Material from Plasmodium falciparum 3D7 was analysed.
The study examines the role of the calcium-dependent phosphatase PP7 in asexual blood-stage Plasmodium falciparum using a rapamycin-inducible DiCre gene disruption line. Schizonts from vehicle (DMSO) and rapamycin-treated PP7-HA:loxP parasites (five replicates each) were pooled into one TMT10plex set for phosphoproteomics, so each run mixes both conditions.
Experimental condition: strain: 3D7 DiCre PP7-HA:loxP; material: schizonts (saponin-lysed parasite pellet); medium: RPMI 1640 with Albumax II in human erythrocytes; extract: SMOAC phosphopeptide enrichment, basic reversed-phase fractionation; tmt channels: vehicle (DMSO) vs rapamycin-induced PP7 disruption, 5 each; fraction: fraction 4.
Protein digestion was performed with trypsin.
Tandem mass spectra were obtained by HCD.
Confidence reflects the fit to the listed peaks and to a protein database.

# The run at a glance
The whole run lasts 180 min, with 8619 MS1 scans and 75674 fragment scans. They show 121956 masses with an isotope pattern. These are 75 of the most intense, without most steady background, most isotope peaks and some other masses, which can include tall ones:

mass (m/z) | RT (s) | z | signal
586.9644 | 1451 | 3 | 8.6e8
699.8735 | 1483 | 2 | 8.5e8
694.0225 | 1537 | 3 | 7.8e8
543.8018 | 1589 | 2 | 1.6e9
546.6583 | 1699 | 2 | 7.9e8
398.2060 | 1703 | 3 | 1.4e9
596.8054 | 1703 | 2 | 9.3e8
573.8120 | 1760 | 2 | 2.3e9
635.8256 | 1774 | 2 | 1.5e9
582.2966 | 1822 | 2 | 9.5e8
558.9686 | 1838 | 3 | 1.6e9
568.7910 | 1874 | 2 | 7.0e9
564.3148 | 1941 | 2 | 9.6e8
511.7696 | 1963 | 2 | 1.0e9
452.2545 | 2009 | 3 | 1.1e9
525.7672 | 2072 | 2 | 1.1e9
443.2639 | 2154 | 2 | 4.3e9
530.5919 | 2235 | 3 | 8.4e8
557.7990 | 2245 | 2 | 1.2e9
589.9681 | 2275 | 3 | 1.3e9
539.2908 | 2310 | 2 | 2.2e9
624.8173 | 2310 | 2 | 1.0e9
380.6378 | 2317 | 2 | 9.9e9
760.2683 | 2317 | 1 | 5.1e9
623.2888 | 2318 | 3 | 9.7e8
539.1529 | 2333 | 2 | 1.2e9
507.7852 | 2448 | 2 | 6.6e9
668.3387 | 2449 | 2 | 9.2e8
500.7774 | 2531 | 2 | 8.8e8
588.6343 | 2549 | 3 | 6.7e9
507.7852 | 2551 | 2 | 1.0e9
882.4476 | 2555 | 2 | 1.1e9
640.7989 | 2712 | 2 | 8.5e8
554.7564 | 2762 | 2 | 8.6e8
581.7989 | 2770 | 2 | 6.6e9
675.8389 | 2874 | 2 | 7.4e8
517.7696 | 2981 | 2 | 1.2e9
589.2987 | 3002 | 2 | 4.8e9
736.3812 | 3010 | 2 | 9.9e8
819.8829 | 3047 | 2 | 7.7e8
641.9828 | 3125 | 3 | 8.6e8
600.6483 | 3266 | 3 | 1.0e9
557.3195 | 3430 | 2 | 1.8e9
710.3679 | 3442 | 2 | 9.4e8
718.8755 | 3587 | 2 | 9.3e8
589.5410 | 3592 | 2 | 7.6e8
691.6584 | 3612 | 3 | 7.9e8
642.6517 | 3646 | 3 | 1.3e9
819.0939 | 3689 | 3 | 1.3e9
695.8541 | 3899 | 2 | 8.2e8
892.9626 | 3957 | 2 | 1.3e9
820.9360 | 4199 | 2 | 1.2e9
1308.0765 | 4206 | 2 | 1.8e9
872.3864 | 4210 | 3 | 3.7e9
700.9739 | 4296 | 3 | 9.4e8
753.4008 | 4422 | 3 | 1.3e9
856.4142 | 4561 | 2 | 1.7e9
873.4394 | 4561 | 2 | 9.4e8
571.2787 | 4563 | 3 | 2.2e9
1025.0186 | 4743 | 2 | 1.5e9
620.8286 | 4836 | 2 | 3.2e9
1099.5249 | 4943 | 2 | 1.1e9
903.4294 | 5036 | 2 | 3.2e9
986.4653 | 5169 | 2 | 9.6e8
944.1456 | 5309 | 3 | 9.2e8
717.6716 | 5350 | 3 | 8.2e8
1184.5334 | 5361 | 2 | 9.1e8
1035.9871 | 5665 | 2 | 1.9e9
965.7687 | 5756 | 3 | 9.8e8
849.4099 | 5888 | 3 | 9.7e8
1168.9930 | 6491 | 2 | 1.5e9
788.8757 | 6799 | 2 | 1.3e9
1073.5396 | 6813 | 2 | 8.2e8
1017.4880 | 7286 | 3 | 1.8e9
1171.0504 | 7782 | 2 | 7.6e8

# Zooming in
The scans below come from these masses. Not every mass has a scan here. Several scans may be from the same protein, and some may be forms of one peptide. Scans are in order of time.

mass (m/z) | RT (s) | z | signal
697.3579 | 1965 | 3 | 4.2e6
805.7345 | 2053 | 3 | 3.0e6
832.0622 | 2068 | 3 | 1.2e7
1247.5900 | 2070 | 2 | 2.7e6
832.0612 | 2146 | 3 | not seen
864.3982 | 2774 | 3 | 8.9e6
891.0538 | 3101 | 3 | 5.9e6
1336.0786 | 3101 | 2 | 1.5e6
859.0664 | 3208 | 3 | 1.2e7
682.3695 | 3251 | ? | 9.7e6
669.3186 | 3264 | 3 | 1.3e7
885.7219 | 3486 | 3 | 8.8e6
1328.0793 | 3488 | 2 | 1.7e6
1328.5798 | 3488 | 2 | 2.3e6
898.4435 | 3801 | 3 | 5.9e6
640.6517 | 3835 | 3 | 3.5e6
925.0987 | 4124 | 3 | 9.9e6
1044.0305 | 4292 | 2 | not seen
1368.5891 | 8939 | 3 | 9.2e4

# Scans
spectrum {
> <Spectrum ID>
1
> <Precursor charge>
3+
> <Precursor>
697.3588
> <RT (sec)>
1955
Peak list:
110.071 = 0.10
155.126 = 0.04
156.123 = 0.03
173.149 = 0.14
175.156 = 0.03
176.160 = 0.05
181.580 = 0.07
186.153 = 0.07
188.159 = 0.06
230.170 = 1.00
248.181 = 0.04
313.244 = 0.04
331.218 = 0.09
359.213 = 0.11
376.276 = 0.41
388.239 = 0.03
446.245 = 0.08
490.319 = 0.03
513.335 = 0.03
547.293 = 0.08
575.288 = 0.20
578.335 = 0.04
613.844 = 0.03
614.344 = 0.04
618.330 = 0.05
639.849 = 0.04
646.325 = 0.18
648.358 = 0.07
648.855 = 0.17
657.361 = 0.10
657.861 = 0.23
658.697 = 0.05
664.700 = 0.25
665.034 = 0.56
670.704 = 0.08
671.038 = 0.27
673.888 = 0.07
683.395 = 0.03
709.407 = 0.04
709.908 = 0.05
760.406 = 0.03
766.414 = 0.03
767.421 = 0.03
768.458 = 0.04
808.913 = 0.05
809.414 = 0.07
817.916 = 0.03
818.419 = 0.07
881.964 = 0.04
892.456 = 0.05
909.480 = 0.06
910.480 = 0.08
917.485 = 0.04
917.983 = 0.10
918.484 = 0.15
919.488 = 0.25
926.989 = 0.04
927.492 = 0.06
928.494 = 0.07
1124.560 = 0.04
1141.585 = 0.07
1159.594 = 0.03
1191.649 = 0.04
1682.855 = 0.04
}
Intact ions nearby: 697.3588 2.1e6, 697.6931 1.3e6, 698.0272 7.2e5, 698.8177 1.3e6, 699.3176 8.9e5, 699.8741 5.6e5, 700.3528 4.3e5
Assigned peaks: 376.276 [y1+ +K[TMT6plex]], 578.335 [y3+ +SD], 766.414 [y5+ +ST], 359.213 [b1+ +[TMT6plex]-E], 446.245 [b2+ +S], 575.288 [b3+ +E], 646.325 [b4+ +A], 892.456 [y7-H3PO4+], 673.888 [y9-H3PO4++], 709.407 [y10-H3PO4++], 613.844 [b8-H3PO4++], 657.361 [b9-H3PO4++], 808.913 [b12-H3PO4++], 331.218 [a1+], 547.293 [a3+], 618.330 [a4+], 664.700 [precursor-H3PO4+++], 230.170 [tag ion], 614.344 [b8-H3PO4++ M+1], 665.034 [precursor-H3PO4+++ M+1], 709.908 [y10-H3PO4++ M+1], 809.414 [b12-H3PO4++ M+1]
Best match: [TMT6plex]-ESEAPK[TMT6plex]GS[Phospho]STSDK[TMT6plex]
Confidence in the match: confident
Runners-up: none found

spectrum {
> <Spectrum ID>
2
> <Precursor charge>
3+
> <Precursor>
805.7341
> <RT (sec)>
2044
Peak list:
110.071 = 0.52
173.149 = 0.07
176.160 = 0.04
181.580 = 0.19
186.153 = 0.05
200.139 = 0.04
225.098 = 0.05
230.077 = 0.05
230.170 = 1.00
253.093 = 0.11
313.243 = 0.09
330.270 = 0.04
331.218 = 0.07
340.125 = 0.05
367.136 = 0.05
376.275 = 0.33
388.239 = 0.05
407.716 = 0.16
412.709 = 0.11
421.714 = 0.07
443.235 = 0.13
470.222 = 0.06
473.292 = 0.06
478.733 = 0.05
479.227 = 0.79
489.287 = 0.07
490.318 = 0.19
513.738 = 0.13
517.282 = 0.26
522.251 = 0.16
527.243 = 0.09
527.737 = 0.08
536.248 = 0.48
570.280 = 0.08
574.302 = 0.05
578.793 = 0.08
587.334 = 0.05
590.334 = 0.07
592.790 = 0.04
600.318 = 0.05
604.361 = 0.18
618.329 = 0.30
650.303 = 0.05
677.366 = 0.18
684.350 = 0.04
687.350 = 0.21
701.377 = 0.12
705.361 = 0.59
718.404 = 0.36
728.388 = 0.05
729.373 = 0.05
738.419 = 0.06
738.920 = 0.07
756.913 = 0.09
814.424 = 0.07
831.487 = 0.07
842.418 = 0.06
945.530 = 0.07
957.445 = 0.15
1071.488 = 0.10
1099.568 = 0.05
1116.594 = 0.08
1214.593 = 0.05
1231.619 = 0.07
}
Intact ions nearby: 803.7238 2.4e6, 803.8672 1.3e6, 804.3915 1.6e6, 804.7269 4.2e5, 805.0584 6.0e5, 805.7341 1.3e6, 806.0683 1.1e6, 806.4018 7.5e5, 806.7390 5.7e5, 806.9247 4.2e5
Assigned peaks: 376.275 [y1+ +K[TMT6plex]], 490.318 [y2+ +N], 604.361 [y3+ +N], 718.404 [y4+ +N], 831.487 [y5+ +I], 945.530 [y6+ +N], 1116.594 [y8+ +GN], 1231.619 [y9+ +N[Deamidated]], 331.218 [b1+ +[TMT6plex]-T], 388.239 [b2+ +G], 517.282 [b3+ +E], 618.329 [b4+ +T], 705.361 [b5+ +S], 842.418 [b6+ +H], 421.714 [b6++], 957.445 [b7+ +D], 479.227 [b7++], 1071.488 [b8+ +N], 536.248 [b8++], 592.790 [b9++ +I], 650.303 [b10++ +N[Deamidated]], 473.292 [y2-NH3+], 587.334 [y3-NH3+], 701.377 [y4-NH3+], 1099.568 [y8-NH3+], 1214.593 [y9-NH3+], 600.318 [b4-H2O+], 687.350 [b5-H2O+], 412.709 [b6-H2O++], 470.222 [b7-H2O++], 527.243 [b8-H2O++], 527.737 [b8-NH3++], 489.287 [a3+], 590.334 [a4+], 677.366 [a5+], 814.424 [a6+], 225.098 [internal-SH], 230.077 [internal-DN], 253.093 [internal-HD], 340.125 [internal-SHD], 367.136 [internal-HDN], 110.071 [imm(H)], 230.170 [tag ion]
Best match: [TMT6plex]-TGETSHDNIN[Deamidated]GNNINNNK[TMT6plex]
Confidence in the match: confident
Runners-up: none found

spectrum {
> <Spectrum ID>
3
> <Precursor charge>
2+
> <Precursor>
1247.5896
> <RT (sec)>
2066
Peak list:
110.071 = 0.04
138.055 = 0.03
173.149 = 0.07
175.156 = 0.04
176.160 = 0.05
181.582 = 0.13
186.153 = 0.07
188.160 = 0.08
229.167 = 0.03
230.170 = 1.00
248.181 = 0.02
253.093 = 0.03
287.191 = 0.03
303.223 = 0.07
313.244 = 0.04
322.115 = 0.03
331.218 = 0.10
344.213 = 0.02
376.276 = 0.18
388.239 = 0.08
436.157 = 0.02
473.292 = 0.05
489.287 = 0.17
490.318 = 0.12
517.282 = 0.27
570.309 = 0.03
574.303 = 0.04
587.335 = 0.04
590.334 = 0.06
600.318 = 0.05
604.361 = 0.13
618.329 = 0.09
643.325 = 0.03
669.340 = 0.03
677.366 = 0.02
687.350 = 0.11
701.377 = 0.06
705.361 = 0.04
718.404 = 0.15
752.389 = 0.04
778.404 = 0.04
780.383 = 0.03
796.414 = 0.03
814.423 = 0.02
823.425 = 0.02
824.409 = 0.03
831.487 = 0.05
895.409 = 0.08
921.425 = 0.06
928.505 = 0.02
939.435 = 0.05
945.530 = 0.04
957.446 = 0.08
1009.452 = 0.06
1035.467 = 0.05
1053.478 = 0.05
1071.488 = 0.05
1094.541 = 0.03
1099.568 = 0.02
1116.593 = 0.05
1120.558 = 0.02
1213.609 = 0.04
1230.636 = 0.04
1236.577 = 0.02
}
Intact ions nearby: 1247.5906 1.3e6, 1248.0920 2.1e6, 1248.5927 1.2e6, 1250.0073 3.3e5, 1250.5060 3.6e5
Relative to scan 2, the neutral mass is about 78.98 Da heavier. Recurring here: scan 2's b4+, y1+, y2+, y3+, y4+, y5+, y6+ and y8+.
Assigned peaks: 376.276 [y1+ +K[TMT6plex]], 490.318 [y2+ +N], 604.361 [y3+ +N], 718.404 [y4+ +N], 831.487 [y5+ +I], 945.530 [y6+ +N], 1116.593 [y8+ +GN], 1230.636 [y9+ +N], 331.218 [b1+ +[TMT6plex]-T], 388.239 [b2+ +G], 517.282 [b3+ +E], 618.329 [b4+ +T], 473.292 [y2-NH3+], 587.335 [y3-NH3+], 701.377 [y4-NH3+], 928.505 [y6-NH3+], 1099.568 [y8-NH3+], 1213.609 [y9-NH3+], 600.318 [b4-H2O+], 687.350 [b5-H3PO4+], 824.409 [b6-H3PO4+], 939.435 [b7-H3PO4+], 1053.478 [b8-H3PO4+], 303.223 [a1+], 489.287 [a3+], 590.334 [a4+], 253.093 [internal-HD], 110.071 [imm(H)], 230.170 [tag ion]
Best match: [TMT6plex]-TGETS[Phospho]HDNINGNNINNNK[TMT6plex]
Confidence in the match: probable
Runners-up: [TMT6plex]-TGET[Phospho]SHDNINGNNINNNK[TMT6plex] (unlikely)

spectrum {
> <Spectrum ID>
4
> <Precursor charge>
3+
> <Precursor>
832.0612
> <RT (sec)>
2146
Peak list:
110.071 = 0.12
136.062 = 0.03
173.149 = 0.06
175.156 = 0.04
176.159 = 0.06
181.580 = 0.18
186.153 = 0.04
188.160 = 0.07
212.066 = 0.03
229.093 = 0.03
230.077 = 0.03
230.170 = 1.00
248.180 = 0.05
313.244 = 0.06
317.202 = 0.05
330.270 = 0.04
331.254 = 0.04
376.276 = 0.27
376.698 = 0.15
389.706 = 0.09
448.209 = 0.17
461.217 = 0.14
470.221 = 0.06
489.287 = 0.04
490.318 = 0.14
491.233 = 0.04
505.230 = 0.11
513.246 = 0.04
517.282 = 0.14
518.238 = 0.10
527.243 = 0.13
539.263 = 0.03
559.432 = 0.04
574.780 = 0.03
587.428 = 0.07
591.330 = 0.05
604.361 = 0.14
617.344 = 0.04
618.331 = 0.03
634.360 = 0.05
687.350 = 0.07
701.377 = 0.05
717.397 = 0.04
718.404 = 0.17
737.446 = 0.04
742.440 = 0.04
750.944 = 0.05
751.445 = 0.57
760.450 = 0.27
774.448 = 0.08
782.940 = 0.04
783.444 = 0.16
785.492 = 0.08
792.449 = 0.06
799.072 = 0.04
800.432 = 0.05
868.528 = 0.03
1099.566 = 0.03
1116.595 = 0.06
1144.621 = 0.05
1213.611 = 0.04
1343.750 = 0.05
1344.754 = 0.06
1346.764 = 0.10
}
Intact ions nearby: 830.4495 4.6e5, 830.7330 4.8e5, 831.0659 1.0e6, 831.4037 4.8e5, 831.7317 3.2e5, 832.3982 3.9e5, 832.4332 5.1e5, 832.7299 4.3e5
The same neutral mass as scan 3, at another charge. The peaks in common include that scan's b3+, b4+, y1+, y2+, y3+, y4+ and y8+.
Assigned peaks: 376.276 [y1+ +K[TMT6plex]], 490.318 [y2+ +N], 604.361 [y3+ +N], 718.404 [y4+ +N], 1116.595 [y8+], 517.282 [b3+ +[TMT6plex]-TGE], 618.331 [b4+ +T], 701.377 [y4-NH3+], 1099.566 [y8-NH3+], 1213.611 [y9-NH3+], 687.350 [b5-H3PO4+], 470.221 [b7-H3PO4++], 527.243 [b8-H3PO4++], 489.287 [a3+], 110.071 [imm(H)], 230.170 [tag ion]
Best match: [TMT6plex]-TGETS[Phospho]HDNINGNNINNNK[TMT6plex]
Confidence in the match: confident
Runners-up: none found

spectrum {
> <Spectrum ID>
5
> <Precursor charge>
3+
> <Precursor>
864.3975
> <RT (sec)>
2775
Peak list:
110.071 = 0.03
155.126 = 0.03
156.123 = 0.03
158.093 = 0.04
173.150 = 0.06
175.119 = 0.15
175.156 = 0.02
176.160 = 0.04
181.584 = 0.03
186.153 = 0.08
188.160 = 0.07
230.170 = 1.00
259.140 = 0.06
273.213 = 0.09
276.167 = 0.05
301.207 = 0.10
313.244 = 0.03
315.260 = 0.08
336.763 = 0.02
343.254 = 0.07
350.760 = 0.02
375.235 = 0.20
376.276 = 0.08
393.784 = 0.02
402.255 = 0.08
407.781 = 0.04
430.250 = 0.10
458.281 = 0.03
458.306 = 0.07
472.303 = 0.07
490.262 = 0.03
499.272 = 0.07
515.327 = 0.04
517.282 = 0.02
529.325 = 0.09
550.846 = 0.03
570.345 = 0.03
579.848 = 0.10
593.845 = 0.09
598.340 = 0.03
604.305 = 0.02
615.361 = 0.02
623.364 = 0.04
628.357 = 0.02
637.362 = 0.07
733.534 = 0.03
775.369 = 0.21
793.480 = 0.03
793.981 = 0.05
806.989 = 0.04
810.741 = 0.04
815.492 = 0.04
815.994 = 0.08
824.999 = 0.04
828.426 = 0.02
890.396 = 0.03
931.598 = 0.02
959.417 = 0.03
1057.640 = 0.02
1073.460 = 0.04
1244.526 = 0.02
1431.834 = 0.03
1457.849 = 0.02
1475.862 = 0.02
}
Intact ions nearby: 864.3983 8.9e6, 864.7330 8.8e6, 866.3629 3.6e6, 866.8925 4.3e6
Assigned peaks: 175.119 [y1+ +R], 276.167 [y2+ +T], 375.235 [y3+ +V], 490.262 [y4+ +D], 604.305 [y5+ +N], 775.369 [y7+ +GN], 890.396 [y8+ +D], 343.254 [b1+ +[TMT6plex]-L], 350.760 [b2++ +K[TMT6plex]], 407.781 [b3++ +N], 472.303 [b4++ +E], 1057.640 [b5+ +N], 529.325 [b5++], 593.845 [b6++ +E], 637.362 [b7++ +S], 158.093 [y1-NH3+], 259.140 [y2-NH3+], 959.417 [y9-H3PO4+], 1073.460 [y10-H3PO4+], 628.357 [b7-H2O++], 315.260 [a1+], 230.170 [tag ion]
Best match: [TMT6plex]-LK[TMT6plex]NENESM[Oxidation]NS[Phospho]DGNNDVTR
Confidence in the match: probable
Runners-up: [TMT6plex]-LK[TMT6plex]NENES[Phospho]M[Oxidation]NSDGNNDVTR (unlikely)

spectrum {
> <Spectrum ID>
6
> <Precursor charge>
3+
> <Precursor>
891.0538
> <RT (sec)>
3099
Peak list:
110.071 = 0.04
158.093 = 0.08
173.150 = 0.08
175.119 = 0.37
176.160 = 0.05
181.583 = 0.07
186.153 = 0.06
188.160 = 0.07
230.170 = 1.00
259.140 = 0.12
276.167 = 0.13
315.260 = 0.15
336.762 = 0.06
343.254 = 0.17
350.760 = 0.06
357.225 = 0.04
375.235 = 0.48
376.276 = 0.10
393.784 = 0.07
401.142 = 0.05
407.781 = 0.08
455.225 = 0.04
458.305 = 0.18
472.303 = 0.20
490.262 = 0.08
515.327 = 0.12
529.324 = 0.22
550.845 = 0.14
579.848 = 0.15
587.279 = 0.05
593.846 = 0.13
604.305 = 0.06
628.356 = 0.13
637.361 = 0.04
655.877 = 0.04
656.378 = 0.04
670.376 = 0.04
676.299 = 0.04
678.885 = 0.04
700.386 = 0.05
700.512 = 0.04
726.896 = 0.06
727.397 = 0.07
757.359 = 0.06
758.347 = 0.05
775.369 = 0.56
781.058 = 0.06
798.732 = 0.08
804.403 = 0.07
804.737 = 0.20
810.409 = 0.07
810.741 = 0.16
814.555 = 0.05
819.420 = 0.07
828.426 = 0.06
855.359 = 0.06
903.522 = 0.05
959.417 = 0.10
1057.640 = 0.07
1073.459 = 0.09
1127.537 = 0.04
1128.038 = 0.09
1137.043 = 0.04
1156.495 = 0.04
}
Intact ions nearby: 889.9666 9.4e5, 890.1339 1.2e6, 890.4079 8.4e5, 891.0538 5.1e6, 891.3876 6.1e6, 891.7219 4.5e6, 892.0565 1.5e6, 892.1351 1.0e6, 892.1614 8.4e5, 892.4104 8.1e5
Relative to scan 5, the neutral mass is about 79.97 Da heavier. The peaks in common include that scan's b5++, b6++, y1+, y2+, y3+, y4+, y5+ and y7+.
Assigned peaks: 175.119 [y1+ +R], 276.167 [y2+ +T], 375.235 [y3+ +V], 490.262 [y4+ +D], 604.305 [y5+ +N], 775.369 [y7+ +GN], 343.254 [b1+ +[TMT6plex]-L], 700.512 [b2+ +K[TMT6plex]], 350.760 [b2++], 814.555 [b3+ +N], 407.781 [b3++], 472.303 [b4++ +E], 1057.640 [b5+ +N], 529.324 [b5++], 593.846 [b6++ +E], 158.093 [y1-NH3+], 259.140 [y2-NH3+], 357.225 [y3-H2O+], 587.279 [y5-NH3+], 757.359 [y7-H2O+], 758.347 [y7-NH3+], 959.417 [y9-H3PO4+], 1073.459 [y10-H3PO4+], 628.356 [b7-H3PO4++], 315.260 [a1+], 401.142 [internal-DGNN], 230.170 [tag ion]
Best match: [TMT6plex]-LK[TMT6plex]NENES[Phospho]M[Oxidation]NS[Phospho]DGNNDVTR
Confidence in the match: confident
Runners-up: none found

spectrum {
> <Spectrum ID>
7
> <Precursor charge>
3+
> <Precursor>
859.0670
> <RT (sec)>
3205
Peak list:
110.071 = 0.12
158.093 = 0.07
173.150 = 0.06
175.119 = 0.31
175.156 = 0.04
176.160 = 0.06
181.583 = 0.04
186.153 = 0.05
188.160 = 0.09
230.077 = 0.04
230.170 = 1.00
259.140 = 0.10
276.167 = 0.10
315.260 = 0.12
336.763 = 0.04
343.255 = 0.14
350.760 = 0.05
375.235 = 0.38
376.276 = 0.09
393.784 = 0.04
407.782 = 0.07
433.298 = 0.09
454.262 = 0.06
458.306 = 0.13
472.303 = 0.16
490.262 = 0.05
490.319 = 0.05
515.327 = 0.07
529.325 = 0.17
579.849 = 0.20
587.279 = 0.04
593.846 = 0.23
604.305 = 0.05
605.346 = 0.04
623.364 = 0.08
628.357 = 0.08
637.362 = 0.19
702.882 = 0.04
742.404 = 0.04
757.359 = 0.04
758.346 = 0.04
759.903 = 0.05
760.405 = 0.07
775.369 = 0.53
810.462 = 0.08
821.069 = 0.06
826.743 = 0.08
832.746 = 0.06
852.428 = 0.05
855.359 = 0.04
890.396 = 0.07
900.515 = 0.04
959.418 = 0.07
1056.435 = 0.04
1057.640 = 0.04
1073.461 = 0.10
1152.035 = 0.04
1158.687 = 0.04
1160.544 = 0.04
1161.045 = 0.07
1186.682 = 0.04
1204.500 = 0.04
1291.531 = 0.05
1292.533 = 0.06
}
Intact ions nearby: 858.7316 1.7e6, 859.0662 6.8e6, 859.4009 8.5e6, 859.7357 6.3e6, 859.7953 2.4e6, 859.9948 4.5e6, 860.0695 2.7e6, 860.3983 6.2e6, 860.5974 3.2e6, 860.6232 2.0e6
Against scan 5, this peptide measures about 15.99 Da lighter. Recurring here: scan 5's b7++, y1+, y2+, y3+, y4+, y5+, y7+ and y8+.
Assigned peaks: 175.119 [y1+ +R], 276.167 [y2+ +T], 375.235 [y3+ +V], 490.262 [y4+ +D], 604.305 [y5+ +N], 775.369 [y7+ +GN], 890.396 [y8+ +D], 343.255 [b1+ +[TMT6plex]-L], 350.760 [b2++ +K[TMT6plex]], 407.782 [b3++ +N], 472.303 [b4++ +E], 1057.640 [b5+ +N], 529.325 [b5++], 1186.682 [b6+ +E], 593.846 [b6++], 637.362 [b7++ +S], 702.882 [b8++ +M], 759.903 [b9++ +N], 158.093 [y1-NH3+], 259.140 [y2-NH3+], 587.279 [y5-NH3+], 757.359 [y7-H2O+], 758.346 [y7-NH3+], 959.418 [y9-H3PO4+], 1073.461 [y10-H3PO4+], 1204.500 [y11-H3PO4+], 1291.531 [y12-H3PO4+], 628.357 [b7-H2O++], 315.260 [a1+], 1158.687 [a6+], 230.077 [internal-ND], 230.170 [tag ion], 760.405 [b9++ M+1], 1292.533 [y12-H3PO4+ M+1]
Best match: [TMT6plex]-LK[TMT6plex]NENESMNS[Phospho]DGNNDVTR
Confidence in the match: confident
Runners-up: none found

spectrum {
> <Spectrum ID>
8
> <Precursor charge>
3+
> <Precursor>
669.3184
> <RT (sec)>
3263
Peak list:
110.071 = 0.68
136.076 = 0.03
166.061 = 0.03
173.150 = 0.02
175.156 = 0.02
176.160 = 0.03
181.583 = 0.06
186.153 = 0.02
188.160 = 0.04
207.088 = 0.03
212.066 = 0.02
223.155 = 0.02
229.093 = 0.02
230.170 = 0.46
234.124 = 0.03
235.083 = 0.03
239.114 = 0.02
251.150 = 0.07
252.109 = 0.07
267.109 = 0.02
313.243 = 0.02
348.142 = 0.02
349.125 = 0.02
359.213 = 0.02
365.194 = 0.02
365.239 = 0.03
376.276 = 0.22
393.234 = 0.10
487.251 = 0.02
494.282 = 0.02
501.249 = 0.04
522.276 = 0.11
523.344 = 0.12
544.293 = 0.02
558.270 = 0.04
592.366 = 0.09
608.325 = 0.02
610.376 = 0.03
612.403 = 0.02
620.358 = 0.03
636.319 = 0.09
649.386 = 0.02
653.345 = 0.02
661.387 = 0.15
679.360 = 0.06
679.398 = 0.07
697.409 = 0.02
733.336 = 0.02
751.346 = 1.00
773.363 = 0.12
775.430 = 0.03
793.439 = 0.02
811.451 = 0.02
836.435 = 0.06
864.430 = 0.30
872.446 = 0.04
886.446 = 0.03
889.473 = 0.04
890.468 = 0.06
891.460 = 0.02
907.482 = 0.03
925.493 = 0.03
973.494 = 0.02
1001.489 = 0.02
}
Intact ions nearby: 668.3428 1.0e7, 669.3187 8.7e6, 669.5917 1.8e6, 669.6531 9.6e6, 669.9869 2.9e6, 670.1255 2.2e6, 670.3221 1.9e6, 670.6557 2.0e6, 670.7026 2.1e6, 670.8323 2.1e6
Assigned peaks: 376.276 [y1+ +K[TMT6plex]], 523.344 [y2+ +F], 610.376 [y3+ +S], 393.234 [b1+ +[TMT6plex]-Y], 522.276 [b2+ +E], 636.319 [b3+ +N], 751.346 [b4+ +D], 864.430 [b5+ +L], 1001.489 [b6+ +H], 501.249 [b6++], 558.270 [b7++ +N], 592.366 [y3-H2O+], 679.398 [y4-H3PO4+], 793.439 [y5-H3PO4+], 907.482 [y6-H3PO4+], 733.336 [b4-H2O+], 365.239 [a1+], 494.282 [a2+], 608.325 [a3+], 836.435 [a5+], 973.494 [a6+], 223.155 [internal-LH-CO], 229.093 [internal-NN], 251.150 [internal-LH], 252.109 [internal-HN], 365.194 [internal-LHN], 110.071 [imm(H)], 136.076 [imm(Y)], 230.170 [tag ion]
Best match: [TMT6plex]-YENDLHNNS[Phospho]SFK[TMT6plex]
Confidence in the match: likely
Runners-up: [TMT6plex]-YENDLHNNSS[Phospho]FK[TMT6plex] (unlikely)

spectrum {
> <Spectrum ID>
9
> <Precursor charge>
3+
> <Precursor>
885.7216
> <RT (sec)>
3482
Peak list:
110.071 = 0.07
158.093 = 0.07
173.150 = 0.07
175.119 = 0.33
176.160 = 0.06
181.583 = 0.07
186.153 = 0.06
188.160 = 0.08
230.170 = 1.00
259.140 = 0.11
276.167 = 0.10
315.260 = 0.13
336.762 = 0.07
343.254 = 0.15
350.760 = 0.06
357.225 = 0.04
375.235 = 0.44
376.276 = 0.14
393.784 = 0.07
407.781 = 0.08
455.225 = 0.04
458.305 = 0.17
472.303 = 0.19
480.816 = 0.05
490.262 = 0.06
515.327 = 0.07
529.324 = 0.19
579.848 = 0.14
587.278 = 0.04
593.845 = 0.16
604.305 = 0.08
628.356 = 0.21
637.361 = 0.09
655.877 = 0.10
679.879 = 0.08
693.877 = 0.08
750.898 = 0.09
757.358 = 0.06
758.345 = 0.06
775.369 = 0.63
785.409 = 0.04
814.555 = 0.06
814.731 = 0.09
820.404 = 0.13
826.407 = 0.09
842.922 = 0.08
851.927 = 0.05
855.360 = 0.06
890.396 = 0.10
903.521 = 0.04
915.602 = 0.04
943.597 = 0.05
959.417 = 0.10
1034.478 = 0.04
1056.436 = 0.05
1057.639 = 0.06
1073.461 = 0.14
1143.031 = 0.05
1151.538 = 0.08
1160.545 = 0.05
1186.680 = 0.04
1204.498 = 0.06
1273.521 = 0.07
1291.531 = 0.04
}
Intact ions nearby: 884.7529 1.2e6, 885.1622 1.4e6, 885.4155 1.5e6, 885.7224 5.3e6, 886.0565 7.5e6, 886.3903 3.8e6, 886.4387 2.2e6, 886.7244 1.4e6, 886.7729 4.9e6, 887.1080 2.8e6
Compared with scan 7, this peptide measures about 79.96 Da heavier. The peaks in common include scan 7's b6++, y1+, y2+, y3+, y4+, y5+, y7+ and y8+.
Assigned peaks: 175.119 [y1+ +R], 276.167 [y2+ +T], 375.235 [y3+ +V], 490.262 [y4+ +D], 604.305 [y5+ +N], 775.369 [y7+ +GN], 890.396 [y8+ +D], 343.254 [b1+ +[TMT6plex]-L], 350.760 [b2++ +K[TMT6plex]], 814.555 [b3+ +N], 407.781 [b3++], 943.597 [b4+ +E], 472.303 [b4++], 1057.639 [b5+ +N], 529.324 [b5++], 1186.680 [b6+ +E], 593.845 [b6++], 158.093 [y1-NH3+], 259.140 [y2-NH3+], 357.225 [y3-H2O+], 587.278 [y5-NH3+], 757.358 [y7-H2O+], 758.345 [y7-NH3+], 959.417 [y9-H3PO4+], 1073.461 [y10-H3PO4+], 1204.498 [y11-H3PO4+], 628.356 [b7-H3PO4++], 693.877 [b8-H3PO4++], 750.898 [b9-H3PO4++], 315.260 [a1+], 915.602 [a4+], 230.170 [tag ion]
Best match: [TMT6plex]-LK[TMT6plex]NENES[Phospho]MNS[Phospho]DGNNDVTR
Confidence in the match: confident
Runners-up: none found

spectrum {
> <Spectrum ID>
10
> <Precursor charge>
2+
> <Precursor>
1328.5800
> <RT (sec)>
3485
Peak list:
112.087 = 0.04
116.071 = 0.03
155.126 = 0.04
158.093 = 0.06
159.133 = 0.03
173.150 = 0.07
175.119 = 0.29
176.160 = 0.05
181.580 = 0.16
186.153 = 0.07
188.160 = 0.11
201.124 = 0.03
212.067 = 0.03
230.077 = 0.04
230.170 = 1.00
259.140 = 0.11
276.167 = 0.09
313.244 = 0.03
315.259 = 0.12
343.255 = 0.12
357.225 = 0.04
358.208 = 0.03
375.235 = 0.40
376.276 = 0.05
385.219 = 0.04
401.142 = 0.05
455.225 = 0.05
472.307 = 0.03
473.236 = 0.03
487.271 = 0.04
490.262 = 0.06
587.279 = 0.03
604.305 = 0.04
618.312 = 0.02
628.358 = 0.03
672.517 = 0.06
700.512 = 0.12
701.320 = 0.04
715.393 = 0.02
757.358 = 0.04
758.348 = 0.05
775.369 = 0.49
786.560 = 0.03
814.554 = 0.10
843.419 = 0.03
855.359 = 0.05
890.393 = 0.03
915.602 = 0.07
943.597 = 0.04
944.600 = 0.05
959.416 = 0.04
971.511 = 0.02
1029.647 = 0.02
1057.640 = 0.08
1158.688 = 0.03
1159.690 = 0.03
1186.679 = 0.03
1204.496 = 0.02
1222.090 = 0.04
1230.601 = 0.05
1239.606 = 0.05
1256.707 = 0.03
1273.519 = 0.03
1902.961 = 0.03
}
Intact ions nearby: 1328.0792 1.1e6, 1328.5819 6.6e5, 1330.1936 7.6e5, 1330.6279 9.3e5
Assigned peaks: 175.119 [y1+ +R], 276.167 [y2+ +T], 375.235 [y3+ +V], 490.262 [y4+ +D], 604.305 [y5+ +N], 775.369 [y7+ +GN], 890.393 [y8+ +D], 343.255 [b1+ +[TMT6plex]-L], 700.512 [b2+ +K[TMT6plex]], 814.554 [b3+ +N], 943.597 [b4+ +E], 1057.640 [b5+ +N], 1186.679 [b6+ +E], 158.093 [y1-NH3+], 259.140 [y2-NH3+], 357.225 [y3-H2O+], 358.208 [y3-NH3+], 473.236 [y4-NH3+], 587.279 [y5-NH3+], 701.320 [y6-NH3+], 757.358 [y7-H2O+], 758.348 [y7-NH3+], 959.416 [y9-H3PO4+], 1204.496 [y11-H3PO4+], 315.259 [a1+], 672.517 [a2+], 786.560 [a3+], 915.602 [a4+], 1029.647 [a5+], 1158.688 [a6+], 201.124 [internal-VT], 230.077 [internal-ND], 401.142 [internal-DGNN], 472.307 [internal-K[TMT6plex]N], 715.393 [internal-K[TMT6plex]NEN], 112.087 [imm(R-NH3)], 230.170 [tag ion], 944.600 [b4+ M+1], 1159.690 [a6+ M+1]
Best match: [TMT6plex]-LK[TMT6plex]NENES[Phospho]MNS[Phospho]DGNNDVTR picked at isotope +1
Confidence in the match: confident
Runners-up: none found

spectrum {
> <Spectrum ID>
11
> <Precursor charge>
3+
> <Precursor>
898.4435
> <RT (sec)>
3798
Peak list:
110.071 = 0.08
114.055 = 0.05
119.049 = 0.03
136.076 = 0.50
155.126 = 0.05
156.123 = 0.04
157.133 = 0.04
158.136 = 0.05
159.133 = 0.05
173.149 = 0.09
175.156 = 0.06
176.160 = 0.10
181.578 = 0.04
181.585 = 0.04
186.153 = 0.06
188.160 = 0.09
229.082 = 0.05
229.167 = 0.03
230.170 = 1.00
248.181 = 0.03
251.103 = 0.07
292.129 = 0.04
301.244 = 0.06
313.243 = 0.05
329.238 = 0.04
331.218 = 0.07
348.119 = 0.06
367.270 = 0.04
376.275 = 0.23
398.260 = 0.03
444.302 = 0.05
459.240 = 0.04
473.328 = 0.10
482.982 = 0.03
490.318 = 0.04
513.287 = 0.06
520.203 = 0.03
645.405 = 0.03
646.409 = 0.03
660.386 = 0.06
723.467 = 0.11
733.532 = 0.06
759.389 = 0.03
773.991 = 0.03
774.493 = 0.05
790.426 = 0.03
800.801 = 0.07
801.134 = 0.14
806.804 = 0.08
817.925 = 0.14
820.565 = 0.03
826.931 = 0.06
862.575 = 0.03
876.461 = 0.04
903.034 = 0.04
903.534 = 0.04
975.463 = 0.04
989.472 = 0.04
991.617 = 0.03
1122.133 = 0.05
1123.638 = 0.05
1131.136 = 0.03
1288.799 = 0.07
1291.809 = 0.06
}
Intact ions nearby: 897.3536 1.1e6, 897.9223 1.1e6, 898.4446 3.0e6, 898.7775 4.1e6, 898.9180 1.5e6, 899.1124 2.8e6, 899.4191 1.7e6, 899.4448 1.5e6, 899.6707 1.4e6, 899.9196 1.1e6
Assigned peaks: 376.275 [y1+ +K[TMT6plex]], 733.532 [y2+ +K[TMT6plex]], 367.270 [y2++], 862.575 [y3+ +E], 991.617 [y4+ +E], 723.467 [y6++ +PK[TMT6plex]], 773.991 [y7++ +T], 903.034 [y9++ +EE], 114.055 [b1+ +[Acetyl]-A], 229.082 [b2+ +D], 136.076 [imm(Y)], 230.170 [tag ion], 774.493 [y7++ M+1], 903.534 [y9++ M+1]
Best match: [Acetyl]-ADYS[Phospho]SNEEETPK[TMT6plex]EEK[TMT6plex]K[TMT6plex]
Confidence in the match: unlikely
Runners-up: [Acetyl]-ADY[Phospho]SSNEEETPK[TMT6plex]EEK[TMT6plex]K[TMT6plex] (unlikely); [Acetyl]-ADYSS[Phospho]NEEETPK[TMT6plex]EEK[TMT6plex]K[TMT6plex] (unlikely)

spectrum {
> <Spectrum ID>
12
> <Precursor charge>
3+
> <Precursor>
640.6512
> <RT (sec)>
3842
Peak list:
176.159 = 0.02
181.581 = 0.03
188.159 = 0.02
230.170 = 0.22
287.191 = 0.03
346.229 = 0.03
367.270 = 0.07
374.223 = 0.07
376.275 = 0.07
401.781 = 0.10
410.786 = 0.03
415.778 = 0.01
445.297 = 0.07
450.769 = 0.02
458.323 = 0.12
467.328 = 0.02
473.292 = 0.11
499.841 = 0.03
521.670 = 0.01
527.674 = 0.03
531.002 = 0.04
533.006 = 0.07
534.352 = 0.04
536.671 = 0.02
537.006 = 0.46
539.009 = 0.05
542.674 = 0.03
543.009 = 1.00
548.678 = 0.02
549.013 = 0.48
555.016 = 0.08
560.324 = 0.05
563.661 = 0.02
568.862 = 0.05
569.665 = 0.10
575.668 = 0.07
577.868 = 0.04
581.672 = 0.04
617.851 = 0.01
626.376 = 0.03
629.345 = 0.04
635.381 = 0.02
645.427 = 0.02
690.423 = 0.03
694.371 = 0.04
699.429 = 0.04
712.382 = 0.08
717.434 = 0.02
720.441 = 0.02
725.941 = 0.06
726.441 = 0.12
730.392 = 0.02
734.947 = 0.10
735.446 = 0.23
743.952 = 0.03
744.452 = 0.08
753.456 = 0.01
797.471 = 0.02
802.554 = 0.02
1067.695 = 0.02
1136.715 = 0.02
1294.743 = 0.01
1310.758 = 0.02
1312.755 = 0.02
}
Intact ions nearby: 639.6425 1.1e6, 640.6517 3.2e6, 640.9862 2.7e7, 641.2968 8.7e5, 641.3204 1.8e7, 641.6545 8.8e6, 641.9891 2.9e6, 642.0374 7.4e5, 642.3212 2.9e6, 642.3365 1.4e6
Assigned peaks: no assignments
Best match: none found

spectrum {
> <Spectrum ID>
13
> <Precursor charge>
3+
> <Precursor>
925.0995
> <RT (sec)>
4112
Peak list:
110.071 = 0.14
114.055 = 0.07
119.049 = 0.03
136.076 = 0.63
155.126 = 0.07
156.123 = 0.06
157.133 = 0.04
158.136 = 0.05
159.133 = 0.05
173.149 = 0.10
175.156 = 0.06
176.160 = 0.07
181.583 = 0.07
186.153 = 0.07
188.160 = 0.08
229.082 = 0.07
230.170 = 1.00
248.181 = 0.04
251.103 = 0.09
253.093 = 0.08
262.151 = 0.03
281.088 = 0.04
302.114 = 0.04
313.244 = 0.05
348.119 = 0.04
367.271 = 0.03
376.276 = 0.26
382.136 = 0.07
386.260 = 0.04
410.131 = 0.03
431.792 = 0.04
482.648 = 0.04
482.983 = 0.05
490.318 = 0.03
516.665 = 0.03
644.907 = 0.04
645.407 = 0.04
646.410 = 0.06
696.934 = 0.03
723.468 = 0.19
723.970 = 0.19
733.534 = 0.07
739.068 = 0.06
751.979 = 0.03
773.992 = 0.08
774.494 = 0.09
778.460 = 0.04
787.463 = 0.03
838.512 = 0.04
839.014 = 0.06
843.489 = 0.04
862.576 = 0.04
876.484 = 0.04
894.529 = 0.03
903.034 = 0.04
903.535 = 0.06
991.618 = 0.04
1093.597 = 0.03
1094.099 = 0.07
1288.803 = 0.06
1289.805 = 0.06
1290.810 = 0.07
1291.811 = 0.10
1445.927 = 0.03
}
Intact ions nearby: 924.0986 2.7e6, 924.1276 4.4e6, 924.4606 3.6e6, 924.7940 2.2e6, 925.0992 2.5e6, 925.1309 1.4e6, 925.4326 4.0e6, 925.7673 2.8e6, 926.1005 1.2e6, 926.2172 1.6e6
Assigned peaks: 376.276 [y1+ +K[TMT6plex]], 733.534 [y2+ +K[TMT6plex]], 367.271 [y2++], 862.576 [y3+ +E], 431.792 [y3++], 991.618 [y4+ +E], 1445.927 [y6+ +PK[TMT6plex]], 723.468 [y6++], 773.992 [y7++ +T], 838.512 [y8++ +E], 903.034 [y9++ +E], 114.055 [b1+ +[Acetyl]-A], 229.082 [b2+ +D], 894.529 [y9-NH3++], 136.076 [imm(Y)], 230.170 [tag ion], 723.970 [y6++ M+1], 774.494 [y7++ M+1], 839.014 [y8++ M+1], 903.535 [y9++ M+1]
Best match: [Acetyl]-ADYS[Phospho]S[Phospho]NEEETPK[TMT6plex]EEK[TMT6plex]K[TMT6plex]
Confidence in the match: possible
Runners-up: [Acetyl]-ADY[Phospho]S[Phospho]SNEEETPK[TMT6plex]EEK[TMT6plex]K[TMT6plex] (unlikely); [Acetyl]-ADY[Phospho]SS[Phospho]NEEETPK[TMT6plex]EEK[TMT6plex]K[TMT6plex] (unlikely)

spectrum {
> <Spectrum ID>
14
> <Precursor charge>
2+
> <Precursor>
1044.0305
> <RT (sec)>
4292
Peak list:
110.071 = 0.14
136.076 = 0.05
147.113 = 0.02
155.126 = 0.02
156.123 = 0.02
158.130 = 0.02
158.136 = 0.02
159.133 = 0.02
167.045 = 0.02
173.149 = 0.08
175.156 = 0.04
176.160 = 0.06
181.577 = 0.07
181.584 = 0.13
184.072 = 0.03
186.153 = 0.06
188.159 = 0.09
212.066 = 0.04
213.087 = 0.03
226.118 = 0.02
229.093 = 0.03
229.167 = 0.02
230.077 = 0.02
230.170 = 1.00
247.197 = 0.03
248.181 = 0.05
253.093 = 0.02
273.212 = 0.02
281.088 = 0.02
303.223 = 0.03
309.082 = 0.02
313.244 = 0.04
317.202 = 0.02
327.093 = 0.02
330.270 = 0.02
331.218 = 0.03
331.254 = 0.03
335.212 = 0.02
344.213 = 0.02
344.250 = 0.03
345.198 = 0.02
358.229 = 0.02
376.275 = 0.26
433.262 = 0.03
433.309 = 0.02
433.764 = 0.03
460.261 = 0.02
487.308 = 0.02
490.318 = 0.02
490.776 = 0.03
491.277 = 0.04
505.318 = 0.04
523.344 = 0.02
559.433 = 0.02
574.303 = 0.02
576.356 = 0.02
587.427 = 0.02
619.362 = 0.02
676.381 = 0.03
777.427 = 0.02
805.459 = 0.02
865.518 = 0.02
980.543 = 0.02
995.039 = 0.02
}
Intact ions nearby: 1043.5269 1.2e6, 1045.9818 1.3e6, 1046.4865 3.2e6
Assigned peaks: 376.275 [y1+ +K[TMT6plex]], 505.318 [y2+ +E], 576.356 [y3+ +A], 805.459 [y5+ +TQ], 331.218 [b1+ +[TMT6plex]-T], 460.261 [b2+ +E], 574.303 [b3+ +N], 487.308 [y2-H2O+], 303.223 [a1+], 230.170 [tag ion]
Best match: [TMT6plex]-TENQS[Phospho]GELLTQAEK[TMT6plex] picked at isotope +1
Confidence in the match: likely
Runners-up: none found

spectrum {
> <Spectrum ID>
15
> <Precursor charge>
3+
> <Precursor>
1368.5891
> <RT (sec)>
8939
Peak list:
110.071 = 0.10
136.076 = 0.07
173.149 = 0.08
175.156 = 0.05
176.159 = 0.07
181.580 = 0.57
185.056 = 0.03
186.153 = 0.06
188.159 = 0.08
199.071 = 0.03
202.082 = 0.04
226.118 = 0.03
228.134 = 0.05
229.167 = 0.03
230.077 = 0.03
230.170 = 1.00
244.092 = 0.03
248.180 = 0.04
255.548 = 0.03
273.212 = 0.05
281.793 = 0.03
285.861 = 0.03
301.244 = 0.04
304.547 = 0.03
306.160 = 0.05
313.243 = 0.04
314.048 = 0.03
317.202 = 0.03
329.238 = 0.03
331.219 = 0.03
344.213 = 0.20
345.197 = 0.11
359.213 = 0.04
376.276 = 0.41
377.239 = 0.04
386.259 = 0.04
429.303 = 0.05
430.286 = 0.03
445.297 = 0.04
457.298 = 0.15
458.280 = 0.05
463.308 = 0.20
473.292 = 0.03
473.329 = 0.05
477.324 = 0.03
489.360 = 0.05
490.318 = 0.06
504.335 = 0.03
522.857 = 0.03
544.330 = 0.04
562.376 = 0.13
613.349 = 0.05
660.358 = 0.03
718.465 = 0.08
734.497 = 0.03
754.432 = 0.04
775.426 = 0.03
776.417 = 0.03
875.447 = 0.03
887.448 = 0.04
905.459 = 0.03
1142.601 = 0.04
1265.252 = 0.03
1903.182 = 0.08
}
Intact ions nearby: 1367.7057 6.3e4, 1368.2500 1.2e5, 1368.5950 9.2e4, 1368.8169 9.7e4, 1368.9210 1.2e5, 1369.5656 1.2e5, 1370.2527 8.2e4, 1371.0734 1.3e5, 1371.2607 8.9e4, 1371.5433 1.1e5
Assigned peaks: no assignments
Best match: none found

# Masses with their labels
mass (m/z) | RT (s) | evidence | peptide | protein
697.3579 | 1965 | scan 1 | [TMT6plex]-ESEAPK[TMT6plex]GS[Phospho]STSDK[TMT6plex] | Ring-exported protein 1 (Q8I2G1)
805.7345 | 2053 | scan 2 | [TMT6plex]-TGETSHDNIN[Deamidated]GNNINNNK[TMT6plex] | mRNA-decapping enzyme subunit 1, putative (Q8IJ85)
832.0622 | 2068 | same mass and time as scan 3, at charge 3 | [TMT6plex]-TGETS[Phospho]HDNINGNNINNNK[TMT6plex] (site uncertain) | mRNA-decapping enzyme subunit 1, putative (Q8IJ85)
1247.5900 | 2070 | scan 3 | [TMT6plex]-TGETS[Phospho]HDNINGNNINNNK[TMT6plex] (site uncertain) | mRNA-decapping enzyme subunit 1, putative (Q8IJ85)
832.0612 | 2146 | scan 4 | [TMT6plex]-TGETS[Phospho]HDNINGNNINNNK[TMT6plex] | mRNA-decapping enzyme subunit 1, putative (Q8IJ85)
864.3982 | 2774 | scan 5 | [TMT6plex]-LK[TMT6plex]NENESM[Oxidation]NS[Phospho]DGNNDVTR (site uncertain) | mRNA-decapping enzyme subunit 1, putative (Q8IJ85)
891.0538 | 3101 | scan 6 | [TMT6plex]-LK[TMT6plex]NENES[Phospho]M[Oxidation]NS[Phospho]DGNNDVTR | mRNA-decapping enzyme subunit 1, putative (Q8IJ85)
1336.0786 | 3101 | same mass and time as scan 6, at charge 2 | [TMT6plex]-LK[TMT6plex]NENES[Phospho]M[Oxidation]NS[Phospho]DGNNDVTR | mRNA-decapping enzyme subunit 1, putative (Q8IJ85)
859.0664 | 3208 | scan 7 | [TMT6plex]-LK[TMT6plex]NENESMNS[Phospho]DGNNDVTR | mRNA-decapping enzyme subunit 1, putative (Q8IJ85)
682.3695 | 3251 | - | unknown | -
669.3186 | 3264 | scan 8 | [TMT6plex]-YENDLHNNS[Phospho]SFK[TMT6plex] (site uncertain) | mRNA-decapping enzyme subunit 1, putative (Q8IJ85)
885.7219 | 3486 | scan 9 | [TMT6plex]-LK[TMT6plex]NENES[Phospho]MNS[Phospho]DGNNDVTR | mRNA-decapping enzyme subunit 1, putative (Q8IJ85)
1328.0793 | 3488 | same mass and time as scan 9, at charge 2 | [TMT6plex]-LK[TMT6plex]NENES[Phospho]MNS[Phospho]DGNNDVTR | mRNA-decapping enzyme subunit 1, putative (Q8IJ85)
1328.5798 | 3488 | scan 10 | [TMT6plex]-LK[TMT6plex]NENES[Phospho]MNS[Phospho]DGNNDVTR picked at isotope +1 | mRNA-decapping enzyme subunit 1, putative (Q8IJ85)
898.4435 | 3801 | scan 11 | [Acetyl]-ADYS[Phospho]SNEEETPK[TMT6plex]EEK[TMT6plex]K[TMT6plex] (site uncertain) | Ring-exported protein 1 (Q8I2G1)
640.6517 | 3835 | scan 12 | unknown | -
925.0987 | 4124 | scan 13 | [Acetyl]-ADYS[Phospho]S[Phospho]NEEETPK[TMT6plex]EEK[TMT6plex]K[TMT6plex] (site uncertain) | Ring-exported protein 1 (Q8I2G1)
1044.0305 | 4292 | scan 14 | [TMT6plex]-TENQS[Phospho]GELLTQAEK[TMT6plex] picked at isotope +1 (uncertain) | Ring-exported protein 1 (Q8I2G1), if the peptide is right
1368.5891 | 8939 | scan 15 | unknown | -

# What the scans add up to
- Scans 1, 11 and 13: 2 peptides of Ring-exported protein 1 (PF3D7_0935900, Q8I2G1). These scans cover residues 2-17 and 585-597 of its 713 residues. Scan 14 may belong here too.
- Scans 2, 3, 4, 5, 6, 7, 8, 9 and 10: 3 peptides of mRNA-decapping enzyme subunit 1, putative (PF3D7_1032100, Q8IJ85). These scans cover residues 48-65, 149-166 and 954-965 of its 1190 residues.